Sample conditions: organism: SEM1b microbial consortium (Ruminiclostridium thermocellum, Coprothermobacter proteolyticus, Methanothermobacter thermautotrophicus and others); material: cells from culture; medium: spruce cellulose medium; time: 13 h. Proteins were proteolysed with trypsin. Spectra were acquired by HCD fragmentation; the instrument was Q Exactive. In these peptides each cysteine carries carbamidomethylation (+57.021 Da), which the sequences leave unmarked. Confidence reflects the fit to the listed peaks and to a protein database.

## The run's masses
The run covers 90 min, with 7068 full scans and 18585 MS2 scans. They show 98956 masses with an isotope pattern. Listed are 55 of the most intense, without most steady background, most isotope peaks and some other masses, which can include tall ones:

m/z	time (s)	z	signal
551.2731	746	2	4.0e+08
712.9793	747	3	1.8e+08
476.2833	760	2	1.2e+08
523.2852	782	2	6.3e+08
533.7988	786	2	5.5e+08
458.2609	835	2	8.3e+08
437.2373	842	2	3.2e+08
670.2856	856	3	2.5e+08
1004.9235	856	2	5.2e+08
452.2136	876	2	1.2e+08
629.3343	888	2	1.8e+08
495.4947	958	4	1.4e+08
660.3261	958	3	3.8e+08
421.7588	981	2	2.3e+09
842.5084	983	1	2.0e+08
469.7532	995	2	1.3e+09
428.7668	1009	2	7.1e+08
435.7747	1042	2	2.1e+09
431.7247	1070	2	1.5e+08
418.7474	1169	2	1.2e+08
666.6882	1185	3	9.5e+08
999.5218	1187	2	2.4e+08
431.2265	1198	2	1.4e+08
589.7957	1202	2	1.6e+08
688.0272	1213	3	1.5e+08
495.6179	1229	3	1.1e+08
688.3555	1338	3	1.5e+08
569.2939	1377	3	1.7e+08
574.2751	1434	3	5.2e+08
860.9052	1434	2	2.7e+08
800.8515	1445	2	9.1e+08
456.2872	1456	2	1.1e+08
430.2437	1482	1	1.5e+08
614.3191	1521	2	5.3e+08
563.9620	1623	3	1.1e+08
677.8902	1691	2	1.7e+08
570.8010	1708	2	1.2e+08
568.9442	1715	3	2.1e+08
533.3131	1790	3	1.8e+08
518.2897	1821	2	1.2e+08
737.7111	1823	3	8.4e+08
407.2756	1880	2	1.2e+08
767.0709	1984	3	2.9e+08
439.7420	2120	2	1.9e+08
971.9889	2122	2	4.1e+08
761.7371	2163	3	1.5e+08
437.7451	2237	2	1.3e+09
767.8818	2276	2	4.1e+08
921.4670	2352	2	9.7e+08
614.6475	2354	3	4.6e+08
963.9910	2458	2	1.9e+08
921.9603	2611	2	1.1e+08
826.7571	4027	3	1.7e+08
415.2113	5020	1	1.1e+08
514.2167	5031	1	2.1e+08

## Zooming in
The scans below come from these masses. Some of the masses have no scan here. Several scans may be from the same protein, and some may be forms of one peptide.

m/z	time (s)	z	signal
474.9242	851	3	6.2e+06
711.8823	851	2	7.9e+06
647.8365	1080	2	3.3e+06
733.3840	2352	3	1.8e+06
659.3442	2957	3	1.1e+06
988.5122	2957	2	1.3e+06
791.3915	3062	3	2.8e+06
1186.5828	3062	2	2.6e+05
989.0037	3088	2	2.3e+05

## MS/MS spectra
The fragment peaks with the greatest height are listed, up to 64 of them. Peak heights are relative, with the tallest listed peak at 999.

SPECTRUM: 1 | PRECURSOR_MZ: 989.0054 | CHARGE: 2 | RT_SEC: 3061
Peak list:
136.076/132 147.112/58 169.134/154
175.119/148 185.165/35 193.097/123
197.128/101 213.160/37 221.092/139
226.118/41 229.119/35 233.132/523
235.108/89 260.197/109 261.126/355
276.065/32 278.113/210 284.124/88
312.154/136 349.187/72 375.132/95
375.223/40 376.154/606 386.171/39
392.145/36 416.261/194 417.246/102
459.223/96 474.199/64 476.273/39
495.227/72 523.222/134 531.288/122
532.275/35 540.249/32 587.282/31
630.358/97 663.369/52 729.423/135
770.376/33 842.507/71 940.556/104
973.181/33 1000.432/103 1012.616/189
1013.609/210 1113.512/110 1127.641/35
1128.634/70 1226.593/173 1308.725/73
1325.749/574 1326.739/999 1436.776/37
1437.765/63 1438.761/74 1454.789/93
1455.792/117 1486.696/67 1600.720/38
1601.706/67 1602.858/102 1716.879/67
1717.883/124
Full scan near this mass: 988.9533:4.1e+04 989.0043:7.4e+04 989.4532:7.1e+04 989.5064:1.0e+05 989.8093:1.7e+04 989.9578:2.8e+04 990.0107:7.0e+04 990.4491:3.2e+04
Peptide call: M(ox)IDFQ(deam)PTDGLIVVDIQR, fairly high
Source protein: nicotinamidase (pncA, B5Y7K7, Coprothermobacter proteolyticus)
Fragment annotation:
y1 175.119
y3 416.261
y4 531.288
y5 630.358
y6 729.423
y7 842.507
y9 1012.616
y10 1127.641
y12 1325.749
y12^2+ 663.369
y13 1454.789
y15 1716.879
b2 261.126
b3 376.154
b4 523.222
y12-17 1308.725
y13-18 1436.776
y13-17 1437.765
b2-64 197.128
b3-64 312.154
b4-64 459.223
a2 233.132
a4 495.227
internal IV-28 185.165
internal IV 213.160
internal ID 229.119
internal DFQ(deam) 392.145
y13-17 isotope 1438.761
y13 isotope 1455.792
y15 isotope 1717.883

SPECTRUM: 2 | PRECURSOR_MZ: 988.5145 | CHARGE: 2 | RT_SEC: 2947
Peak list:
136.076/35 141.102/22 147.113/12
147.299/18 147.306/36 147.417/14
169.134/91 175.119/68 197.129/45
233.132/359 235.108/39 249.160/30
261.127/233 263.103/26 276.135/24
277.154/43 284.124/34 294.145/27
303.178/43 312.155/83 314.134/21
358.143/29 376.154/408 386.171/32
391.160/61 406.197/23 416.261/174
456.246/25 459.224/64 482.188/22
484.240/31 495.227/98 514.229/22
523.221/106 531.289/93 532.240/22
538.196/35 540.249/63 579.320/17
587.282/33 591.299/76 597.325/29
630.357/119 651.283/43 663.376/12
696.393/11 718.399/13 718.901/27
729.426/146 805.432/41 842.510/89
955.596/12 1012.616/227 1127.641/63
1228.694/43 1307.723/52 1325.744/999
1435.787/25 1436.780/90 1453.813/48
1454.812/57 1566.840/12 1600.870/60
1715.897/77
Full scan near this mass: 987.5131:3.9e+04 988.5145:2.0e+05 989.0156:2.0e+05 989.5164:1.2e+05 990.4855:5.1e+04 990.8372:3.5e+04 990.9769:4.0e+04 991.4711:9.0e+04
Compared with scan 1, this peptide measures about 0.98 Da lighter. Recurring here: that scan's y4, y5, y6, y7, y9, y10, y12 and y12^2+. Shifted by that mass: that scan's y13 to 1453.813, y15 to 1715.897.
Peptide call: M(ox)IDFQPTDGLIVVDIQR, high
Source protein: nicotinamidase (pncA, B5Y7K7, Coprothermobacter proteolyticus)
Fragment annotation:
y1 175.119
y2 303.178
y3 416.261
y4 531.289
y5 630.357
y6 729.426
y7 842.510
y8 955.596
y9 1012.616
y10 1127.641
y11 1228.694
y12 1325.744
y12^2+ 663.376
y13 1453.813
y14 1600.870
y15 1715.897
b2 261.127
b3 376.154
b4 523.221
b5 651.283
y12-18 1307.723
y13-18 1435.787
y13-17 1436.780
y13-18^2+ 718.399
b2-64 197.129
b3-64 312.155
b3-18 358.143
b4-64 459.224
b5-64 587.282
a2 233.132
a4 495.227
internal DF-28 235.108
internal DF 263.103
internal FQ 276.135
internal PTD 314.134
internal DFQ 391.160
internal VDIQ 456.246
internal PTDGL 484.240
internal PTDGLI 597.325
y13 isotope 1454.812

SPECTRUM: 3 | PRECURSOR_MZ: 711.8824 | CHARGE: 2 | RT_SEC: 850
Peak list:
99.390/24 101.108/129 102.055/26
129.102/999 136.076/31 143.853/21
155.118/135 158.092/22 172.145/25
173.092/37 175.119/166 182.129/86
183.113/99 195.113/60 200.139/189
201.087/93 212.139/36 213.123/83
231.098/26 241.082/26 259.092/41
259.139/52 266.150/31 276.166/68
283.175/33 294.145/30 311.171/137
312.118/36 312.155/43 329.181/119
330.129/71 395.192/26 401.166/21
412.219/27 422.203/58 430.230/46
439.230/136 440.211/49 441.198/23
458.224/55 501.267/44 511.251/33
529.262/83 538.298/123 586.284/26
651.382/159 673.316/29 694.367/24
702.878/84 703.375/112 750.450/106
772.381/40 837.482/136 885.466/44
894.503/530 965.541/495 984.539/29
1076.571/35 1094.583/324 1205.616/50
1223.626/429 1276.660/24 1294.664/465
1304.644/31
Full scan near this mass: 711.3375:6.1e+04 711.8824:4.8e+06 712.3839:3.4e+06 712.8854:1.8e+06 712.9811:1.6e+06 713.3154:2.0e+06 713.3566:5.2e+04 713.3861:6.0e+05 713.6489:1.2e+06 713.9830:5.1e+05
Peptide call: KAEEAGSVIVYTR, high
Source protein: nicotinamidase (pncA, B5Y7K7, Coprothermobacter proteolyticus)
Fragment annotation:
y1 175.119
y2 276.166
y3 439.230
y4 538.298
y5 651.382
y6 750.450
y7 837.482
y8 894.503
y9 965.541
y10 1094.583
y11 1223.626
y12 1294.664
b2 200.139
b3 329.181
b4 458.224
b5 529.262
b6 586.284
b7 673.316
b8 772.381
b9 885.466
b10 984.539
y1-17 158.092
y2-17 259.139
y3-17 422.203
y10-18 1076.571
y11-18 1205.616
y12-18 1276.660
b2-18 182.129
b2-17 183.113
b3-18 311.171
b3-17 312.155
b4-18 440.211
b4-17 441.198
b5-18 511.251
a1 101.108
a2 172.145
a4 430.230
a5 501.267
p-18^2+ 702.878
p-17^2+ 703.375
internal AE-28 173.092
internal AE 201.087
internal EE-28 231.098
internal EE-18 241.082
internal EE 259.092
internal AEE-18 312.118
internal AEE 330.129
internal AEEA 401.166
Imm-E 102.055
Imm-Y 136.076

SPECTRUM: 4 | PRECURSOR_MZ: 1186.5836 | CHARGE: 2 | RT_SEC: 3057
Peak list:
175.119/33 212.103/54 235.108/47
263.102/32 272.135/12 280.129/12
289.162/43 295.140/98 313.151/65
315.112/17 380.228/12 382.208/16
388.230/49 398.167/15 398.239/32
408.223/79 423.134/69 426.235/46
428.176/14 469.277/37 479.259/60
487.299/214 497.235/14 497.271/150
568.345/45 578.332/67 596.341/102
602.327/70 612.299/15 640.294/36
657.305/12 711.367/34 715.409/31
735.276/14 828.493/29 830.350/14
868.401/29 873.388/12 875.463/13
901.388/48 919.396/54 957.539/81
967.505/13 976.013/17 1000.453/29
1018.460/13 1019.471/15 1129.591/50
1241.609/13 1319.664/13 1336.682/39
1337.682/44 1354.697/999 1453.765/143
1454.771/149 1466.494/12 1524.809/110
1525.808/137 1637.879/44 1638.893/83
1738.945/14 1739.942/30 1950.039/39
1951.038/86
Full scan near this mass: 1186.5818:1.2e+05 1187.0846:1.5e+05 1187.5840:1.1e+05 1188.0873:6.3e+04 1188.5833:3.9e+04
Peptide call: DFCPGGTLAVPQGDEIIDVVNR, high
Source protein: nicotinamidase (pncA, B5Y7K7, Coprothermobacter proteolyticus)
Fragment annotation:
y1 175.119
y2 289.162
y3 388.230
y4 487.299
y5 602.327
y6 715.409
y7 828.493
y8 957.539
y10 1129.591
y12 1354.697
y13 1453.765
y14 1524.809
y15 1637.879
y16 1738.945
y19 1950.039
b2 263.102
b3 423.134
b7 735.276
b9 919.396
b10 1018.460
y2-17 272.135
y12-18 1336.682
y12-17 1337.682
b8-18 830.350
b9-18 901.388
b10-18 1000.453
a2 235.108
internal PGG 212.103
internal PGGT 313.151
internal CPG 315.112
internal VPQG 382.208
internal PQGD 398.167
internal PGGTL 426.235
internal PGGTLA 497.271
internal PQGDEI 640.294
b10 isotope 1019.471
y13 isotope 1454.771
y14 isotope 1525.808
y15 isotope 1638.893
y16 isotope 1739.942
y19 isotope 1951.038

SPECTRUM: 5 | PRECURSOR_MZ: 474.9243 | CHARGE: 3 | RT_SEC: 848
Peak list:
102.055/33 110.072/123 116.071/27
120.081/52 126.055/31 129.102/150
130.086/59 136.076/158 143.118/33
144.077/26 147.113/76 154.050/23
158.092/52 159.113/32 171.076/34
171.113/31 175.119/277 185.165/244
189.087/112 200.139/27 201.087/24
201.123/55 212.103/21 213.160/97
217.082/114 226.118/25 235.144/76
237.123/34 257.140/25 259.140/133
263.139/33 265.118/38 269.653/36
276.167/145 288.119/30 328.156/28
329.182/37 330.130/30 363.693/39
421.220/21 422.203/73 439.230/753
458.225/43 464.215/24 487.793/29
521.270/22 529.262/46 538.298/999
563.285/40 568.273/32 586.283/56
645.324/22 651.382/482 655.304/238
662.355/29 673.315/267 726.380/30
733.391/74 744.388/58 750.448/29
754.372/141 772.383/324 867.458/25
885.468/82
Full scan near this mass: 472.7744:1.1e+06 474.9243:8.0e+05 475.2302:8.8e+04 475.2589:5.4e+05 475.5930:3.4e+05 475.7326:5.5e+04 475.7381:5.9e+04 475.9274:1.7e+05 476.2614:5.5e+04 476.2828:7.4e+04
The same neutral mass as scan 3, at another charge and at about the same time. The peaks in common include scan 3's b8, b9, y1, y2, y3, y4, y5 and y6.
Peptide call: KAEEAGSVIVYTR, high
Source protein: nicotinamidase (pncA, B5Y7K7, Coprothermobacter proteolyticus)
Fragment annotation:
y1 175.119
y2 276.167
y3 439.230
y4 538.298
y4^2+ 269.653
y5 651.382
y6 750.448
b2 200.139
b3 329.182
b4 458.225
b5 529.262
b6 586.283
b7 673.315
b8 772.383
b9 885.468
y1-17 158.092
y2-17 259.140
y3-18 421.220
y3-17 422.203
y4-17 521.270
b6-18 568.273
b7-18 655.304
b7-18^2+ 328.156
b8-18 754.372
b9-18 867.458
a7 645.324
a8 744.388
internal VI-28 185.165
internal AE 201.087
internal VI 213.160
internal VY-28 235.144
internal YT-28 237.123
internal VY 263.139
internal YT 265.118
internal AEE 330.130
Imm-E 102.055
Imm-Y 136.076
Likely co-fragmented peptide: SEAVVDAMK/2 at m/z 475.24, with y1 147.113, b2 217.082, b3 288.119, y4 464.215, y5 563.285, y6 662.355, y7 733.391

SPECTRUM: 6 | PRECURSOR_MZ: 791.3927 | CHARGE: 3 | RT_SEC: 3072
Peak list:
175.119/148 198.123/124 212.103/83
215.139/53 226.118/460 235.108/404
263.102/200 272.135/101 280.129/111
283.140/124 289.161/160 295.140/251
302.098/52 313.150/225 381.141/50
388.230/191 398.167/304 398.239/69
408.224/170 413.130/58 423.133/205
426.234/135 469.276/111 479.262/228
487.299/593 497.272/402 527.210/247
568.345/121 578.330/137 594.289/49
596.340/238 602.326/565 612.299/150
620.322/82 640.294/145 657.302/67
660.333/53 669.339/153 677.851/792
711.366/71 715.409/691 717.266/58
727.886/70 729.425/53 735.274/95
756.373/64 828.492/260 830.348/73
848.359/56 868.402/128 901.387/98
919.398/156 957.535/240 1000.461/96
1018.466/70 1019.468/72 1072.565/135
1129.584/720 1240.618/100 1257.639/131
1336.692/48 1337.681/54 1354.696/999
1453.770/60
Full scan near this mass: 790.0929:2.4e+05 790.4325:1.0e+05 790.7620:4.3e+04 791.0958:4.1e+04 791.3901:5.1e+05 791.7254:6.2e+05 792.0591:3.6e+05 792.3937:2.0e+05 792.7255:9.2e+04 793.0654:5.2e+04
Same neutral mass as scan 4, at another charge and at about the same time. Recurring here: that scan's y4, y5, y6, y7, y8, y10, y12 and y13.
Peptide call: DFCPGGTLAVPQGDEIIDVVNR, high
Source protein: nicotinamidase (pncA, B5Y7K7, Coprothermobacter proteolyticus)
Fragment annotation:
y1 175.119
y2 289.161
y3 388.230
y4 487.299
y5 602.326
y6 715.409
y7 828.492
y8 957.535
y9 1072.565
y10 1129.584
y11 1257.639
y12 1354.696
y12^2+ 677.851
y13 1453.770
b2 263.102
b3 423.133
b7 735.274
b8 848.359
b9 919.398
b10 1018.466
y2-17 272.135
y11-17 1240.618
y11-18^2+ 620.322
y12-18 1336.692
y12-17^2+ 669.339
b7-18 717.266
b8-18 830.348
b9-18 901.387
b10-18 1000.461
a2 235.108
internal PQ-28 198.123
internal PGG 212.103
internal TL 215.139
internal PQ 226.118
internal PQG 283.140
internal GDE 302.098
internal PGGT 313.150
internal PQGD 398.167
internal PGGTL 426.234
internal PGGTLA 497.272
internal PQGDE 527.210
internal PQGDEI 640.294
b10 isotope 1019.468

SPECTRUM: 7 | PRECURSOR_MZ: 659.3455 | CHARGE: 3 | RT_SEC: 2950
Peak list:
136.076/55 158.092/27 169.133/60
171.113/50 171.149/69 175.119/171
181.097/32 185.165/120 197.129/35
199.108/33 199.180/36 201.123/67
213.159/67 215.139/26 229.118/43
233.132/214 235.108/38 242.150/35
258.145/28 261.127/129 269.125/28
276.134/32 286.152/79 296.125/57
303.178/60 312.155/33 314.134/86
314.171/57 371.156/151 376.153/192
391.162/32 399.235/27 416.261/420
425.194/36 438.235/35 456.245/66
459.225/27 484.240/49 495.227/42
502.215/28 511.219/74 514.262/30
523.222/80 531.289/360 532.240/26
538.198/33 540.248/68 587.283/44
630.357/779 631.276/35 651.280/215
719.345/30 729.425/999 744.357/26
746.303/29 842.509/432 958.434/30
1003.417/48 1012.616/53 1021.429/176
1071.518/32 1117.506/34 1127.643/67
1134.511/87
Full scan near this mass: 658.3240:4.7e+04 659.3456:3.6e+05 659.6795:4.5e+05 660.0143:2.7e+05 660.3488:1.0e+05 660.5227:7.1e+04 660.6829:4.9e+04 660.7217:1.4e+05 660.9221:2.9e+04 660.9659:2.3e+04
Same neutral mass as scan 2, at another charge and at about the same time. Shared peaks include scan 2's y2, y3, y4, y5, y6, y7, y9 and y10.
Peptide call: M(ox)IDFQPTDGLIVVDIQR, high
Source protein: nicotinamidase (pncA, B5Y7K7, Coprothermobacter proteolyticus)
Fragment annotation:
y1 175.119
y2 303.178
y3 416.261
y4 531.289
y5 630.357
y6 729.425
y7 842.509
y9 1012.616
y10 1127.643
b2 261.127
b3 376.153
b4 523.222
b5 651.280
b9 1021.429
b10 1134.511
y1-17 158.092
y2-17 286.152
y3-17 399.235
y4-17 514.262
b2-64 197.129
b3-64 312.155
b4-64 459.225
b5-64 587.283
b9-18 1003.417
a2 233.132
a4 495.227
internal GL 171.113
internal PT-18 181.097
internal IV-28 185.165
internal PT 199.108
internal ID-28 201.123
internal IV 213.159
internal ID 229.118
internal IQ 242.150
internal FQ 276.134
internal PTD-18 296.125
internal PTD 314.134
internal VVD 314.171
internal PTDG 371.156
internal DFQ 391.162
internal VDIQ 456.245
internal PTDGL 484.240

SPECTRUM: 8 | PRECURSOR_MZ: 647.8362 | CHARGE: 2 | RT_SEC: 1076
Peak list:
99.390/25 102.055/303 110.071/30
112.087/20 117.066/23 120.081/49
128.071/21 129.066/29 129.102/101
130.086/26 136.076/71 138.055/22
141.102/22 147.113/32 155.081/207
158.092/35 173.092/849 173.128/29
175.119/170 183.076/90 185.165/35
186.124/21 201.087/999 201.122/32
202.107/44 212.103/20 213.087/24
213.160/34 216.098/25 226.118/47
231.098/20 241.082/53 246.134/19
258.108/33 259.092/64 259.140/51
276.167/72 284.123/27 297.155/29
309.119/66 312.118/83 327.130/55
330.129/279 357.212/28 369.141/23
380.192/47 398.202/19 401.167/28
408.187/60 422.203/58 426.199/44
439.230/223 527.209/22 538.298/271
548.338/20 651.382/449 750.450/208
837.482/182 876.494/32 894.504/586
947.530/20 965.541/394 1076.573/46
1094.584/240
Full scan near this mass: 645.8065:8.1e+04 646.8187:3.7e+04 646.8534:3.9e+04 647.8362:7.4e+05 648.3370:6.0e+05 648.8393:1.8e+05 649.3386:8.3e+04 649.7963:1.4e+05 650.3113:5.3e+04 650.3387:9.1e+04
Against scan 3, this peptide measures about 128.09 Da lighter. The peaks in common include scan 3's y3, y4, y5, y6, y7, y8, y9 and y10. Moved by the same mass: that scan's b3 to 201.087 (b2 here), b4 to 330.129 (b3 here), b5 to 401.167 (b4 here).
Peptide call: AEEAGSVIVYTR, high
Source protein: nicotinamidase (pncA, B5Y7K7, Coprothermobacter proteolyticus)
Fragment annotation:
y1 175.119
y2 276.167
y3 439.230
y4 538.298
y5 651.382
y6 750.450
y7 837.482
y8 894.504
y9 965.541
y10 1094.584
b2 201.087
b3 330.129
b4 401.167
y1-17 158.092
y2-17 259.140
y3-17 422.203
y8-18 876.494
y9-18 947.530
y10-18 1076.573
b2-18 183.076
b3-18 312.118
b6-18 527.209
a2 173.092
internal AG 129.066
internal VI-28 185.165
internal VI 213.160
internal AGS 216.098
internal EE-28 231.098
internal EE-18 241.082
internal EAG 258.108
internal EE 259.092
internal GSVI 357.212
Imm-E 102.055
Imm-R-17 112.087
Imm-Y 136.076

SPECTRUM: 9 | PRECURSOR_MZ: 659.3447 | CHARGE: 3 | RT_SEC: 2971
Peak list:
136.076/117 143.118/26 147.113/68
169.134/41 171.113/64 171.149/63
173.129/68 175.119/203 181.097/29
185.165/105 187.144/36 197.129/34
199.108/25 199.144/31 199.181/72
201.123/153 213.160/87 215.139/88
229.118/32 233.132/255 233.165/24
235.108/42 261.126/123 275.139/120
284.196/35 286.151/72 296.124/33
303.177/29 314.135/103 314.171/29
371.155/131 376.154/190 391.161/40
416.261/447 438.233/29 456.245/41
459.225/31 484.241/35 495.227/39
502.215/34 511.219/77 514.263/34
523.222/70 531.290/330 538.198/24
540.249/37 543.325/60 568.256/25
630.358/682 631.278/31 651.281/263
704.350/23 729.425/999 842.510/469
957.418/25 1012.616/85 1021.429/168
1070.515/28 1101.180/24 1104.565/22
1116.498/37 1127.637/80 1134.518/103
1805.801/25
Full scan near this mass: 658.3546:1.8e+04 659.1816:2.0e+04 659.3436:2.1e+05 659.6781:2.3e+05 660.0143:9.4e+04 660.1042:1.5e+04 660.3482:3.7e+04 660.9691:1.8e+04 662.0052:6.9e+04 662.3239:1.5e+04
Same neutral mass as scan 2, in a different charge state and at about the same time. Recurring here: scan 2's y2, y3, y4, y5, y6, y7, y9 and y10.
Peptide call: M(ox)IDFQPTDGLIVVDIQR, high
Source protein: nicotinamidase (pncA, B5Y7K7, Coprothermobacter proteolyticus)
Fragment annotation:
y1 175.119
y2 303.177
y3 416.261
y4 531.290
y5 630.358
y6 729.425
y7 842.510
y9 1012.616
y10 1127.637
b2 261.126
b3 376.154
b4 523.222
b5 651.281
b9 1021.429
b10 1134.518
y2-17 286.151
y4-17 514.263
b2-64 197.129
b4-64 459.225
b10-64 1070.515
b10-18 1116.498
a2 233.132
a4 495.227
internal GL-28 143.118
internal GL 171.113
internal VV-28 171.149
internal PT-18 181.097
internal IV-28 185.165
internal PT 199.108
internal VV 199.144
internal ID-28 201.123
internal IV 213.160
internal ID 229.118
internal GLI 284.196
internal PTD-18 296.124
internal PTD 314.135
internal VVD 314.171
internal PTDG 371.155
internal DFQ 391.161
internal VDIQ 456.245
internal PTDGL 484.241

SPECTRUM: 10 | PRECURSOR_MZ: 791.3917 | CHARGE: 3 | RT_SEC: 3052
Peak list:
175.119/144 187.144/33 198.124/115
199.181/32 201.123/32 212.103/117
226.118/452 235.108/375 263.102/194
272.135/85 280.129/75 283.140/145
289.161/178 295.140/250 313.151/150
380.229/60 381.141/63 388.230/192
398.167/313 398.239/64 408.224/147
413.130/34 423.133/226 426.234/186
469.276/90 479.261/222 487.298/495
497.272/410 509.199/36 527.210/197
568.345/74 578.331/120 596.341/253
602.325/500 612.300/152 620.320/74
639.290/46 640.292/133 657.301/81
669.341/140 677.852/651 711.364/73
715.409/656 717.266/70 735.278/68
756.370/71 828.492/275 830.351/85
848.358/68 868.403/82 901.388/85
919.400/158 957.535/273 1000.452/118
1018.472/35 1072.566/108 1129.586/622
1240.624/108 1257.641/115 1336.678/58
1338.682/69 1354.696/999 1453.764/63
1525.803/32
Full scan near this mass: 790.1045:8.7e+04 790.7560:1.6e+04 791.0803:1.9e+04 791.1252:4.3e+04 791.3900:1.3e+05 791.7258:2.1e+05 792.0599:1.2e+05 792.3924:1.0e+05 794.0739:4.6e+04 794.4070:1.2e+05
The same neutral mass as scan 4, in a different charge state and at about the same time. Shared peaks include scan 4's y4, y5, y6, y7, y8, y10, y12 and y13.
Peptide call: DFCPGGTLAVPQGDEIIDVVNR, high
Source protein: nicotinamidase (pncA, B5Y7K7, Coprothermobacter proteolyticus)
Fragment annotation:
y1 175.119
y2 289.161
y3 388.230
y4 487.298
y5 602.325
y6 715.409
y7 828.492
y8 957.535
y9 1072.566
y10 1129.586
y11 1257.641
y12 1354.696
y12^2+ 677.852
y13 1453.764
b2 263.102
b3 423.133
b7 735.278
b8 848.358
b9 919.400
b10 1018.472
y2-17 272.135
y11-17 1240.624
y11-18^2+ 620.320
y12-18 1336.678
y12-17^2+ 669.341
b7-18 717.266
b8-18 830.351
b9-18 901.388
b10-18 1000.452
a2 235.108
internal PQ-28 198.124
internal PGG 212.103
internal PQ 226.118
internal PQG 283.140
internal PGGT 313.151
internal PQGD 398.167
internal PGGTL 426.234
internal PGGTLA 497.272
internal PQGDE 527.210
internal PQGDEI 640.292

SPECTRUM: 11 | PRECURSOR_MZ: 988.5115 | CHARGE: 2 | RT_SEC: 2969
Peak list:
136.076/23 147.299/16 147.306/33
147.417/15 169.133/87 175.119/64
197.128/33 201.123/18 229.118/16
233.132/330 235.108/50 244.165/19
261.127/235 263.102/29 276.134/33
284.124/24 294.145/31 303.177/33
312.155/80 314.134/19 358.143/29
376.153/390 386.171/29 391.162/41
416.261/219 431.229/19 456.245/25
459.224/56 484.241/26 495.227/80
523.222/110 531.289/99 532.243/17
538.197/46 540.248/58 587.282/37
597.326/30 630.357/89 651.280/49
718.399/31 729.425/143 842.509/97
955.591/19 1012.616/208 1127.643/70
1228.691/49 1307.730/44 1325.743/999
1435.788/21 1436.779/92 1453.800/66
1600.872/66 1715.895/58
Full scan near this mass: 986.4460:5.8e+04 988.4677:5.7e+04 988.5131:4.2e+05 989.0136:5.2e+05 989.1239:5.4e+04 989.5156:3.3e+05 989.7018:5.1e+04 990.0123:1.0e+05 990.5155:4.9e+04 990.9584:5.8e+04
Same neutral mass as scan 9, in a different charge state and at about the same time. Recurring here: scan 9's y2, y3, y4, y5, y6, y7, y9 and y10.
Peptide call: M(ox)IDFQPTDGLIVVDIQR, high
Source protein: nicotinamidase (pncA, B5Y7K7, Coprothermobacter proteolyticus)
Fragment annotation:
y1 175.119
y2 303.177
y3 416.261
y4 531.289
y5 630.357
y6 729.425
y7 842.509
y8 955.591
y9 1012.616
y10 1127.643
y11 1228.691
y12 1325.743
y13 1453.800
y14 1600.872
y15 1715.895
b2 261.127
b3 376.153
b4 523.222
b5 651.280
y12-18 1307.730
y13-18 1435.788
y13-17 1436.779
y13-18^2+ 718.399
b2-64 197.128
b3-64 312.155
b3-18 358.143
b4-64 459.224
b5-64 587.282
a2 233.132
a4 495.227
internal ID-28 201.123
internal ID 229.118
internal DF-28 235.108
internal DF 263.102
internal FQ 276.134
internal PTD 314.134
internal DFQ 391.162
internal VDIQ 456.245
internal PTDGL 484.241
internal PTDGLI 597.326

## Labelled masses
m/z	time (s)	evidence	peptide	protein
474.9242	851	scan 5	KAEEAGSVIVYTR	pncA
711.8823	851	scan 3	KAEEAGSVIVYTR	pncA
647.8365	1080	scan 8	AEEAGSVIVYTR	pncA
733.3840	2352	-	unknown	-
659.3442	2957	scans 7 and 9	M(ox)IDFQPTDGLIVVDIQR	pncA
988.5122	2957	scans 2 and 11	M(ox)IDFQPTDGLIVVDIQR	pncA
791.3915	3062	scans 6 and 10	DFCPGGTLAVPQGDEIIDVVNR	pncA
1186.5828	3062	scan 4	DFCPGGTLAVPQGDEIIDVVNR	pncA
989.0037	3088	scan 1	M(ox)IDFQ(deam)PTDGLIVVDIQR	pncA

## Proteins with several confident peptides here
- Scans 1, 2, 3, 4, 5, 6, 7, 8, 9, 10 and 11: 4 peptides of nicotinamidase (pncA, B5Y7K7, Coprothermobacter proteolyticus). These scans cover residues 1-39 and 43-55 of its 193 residues.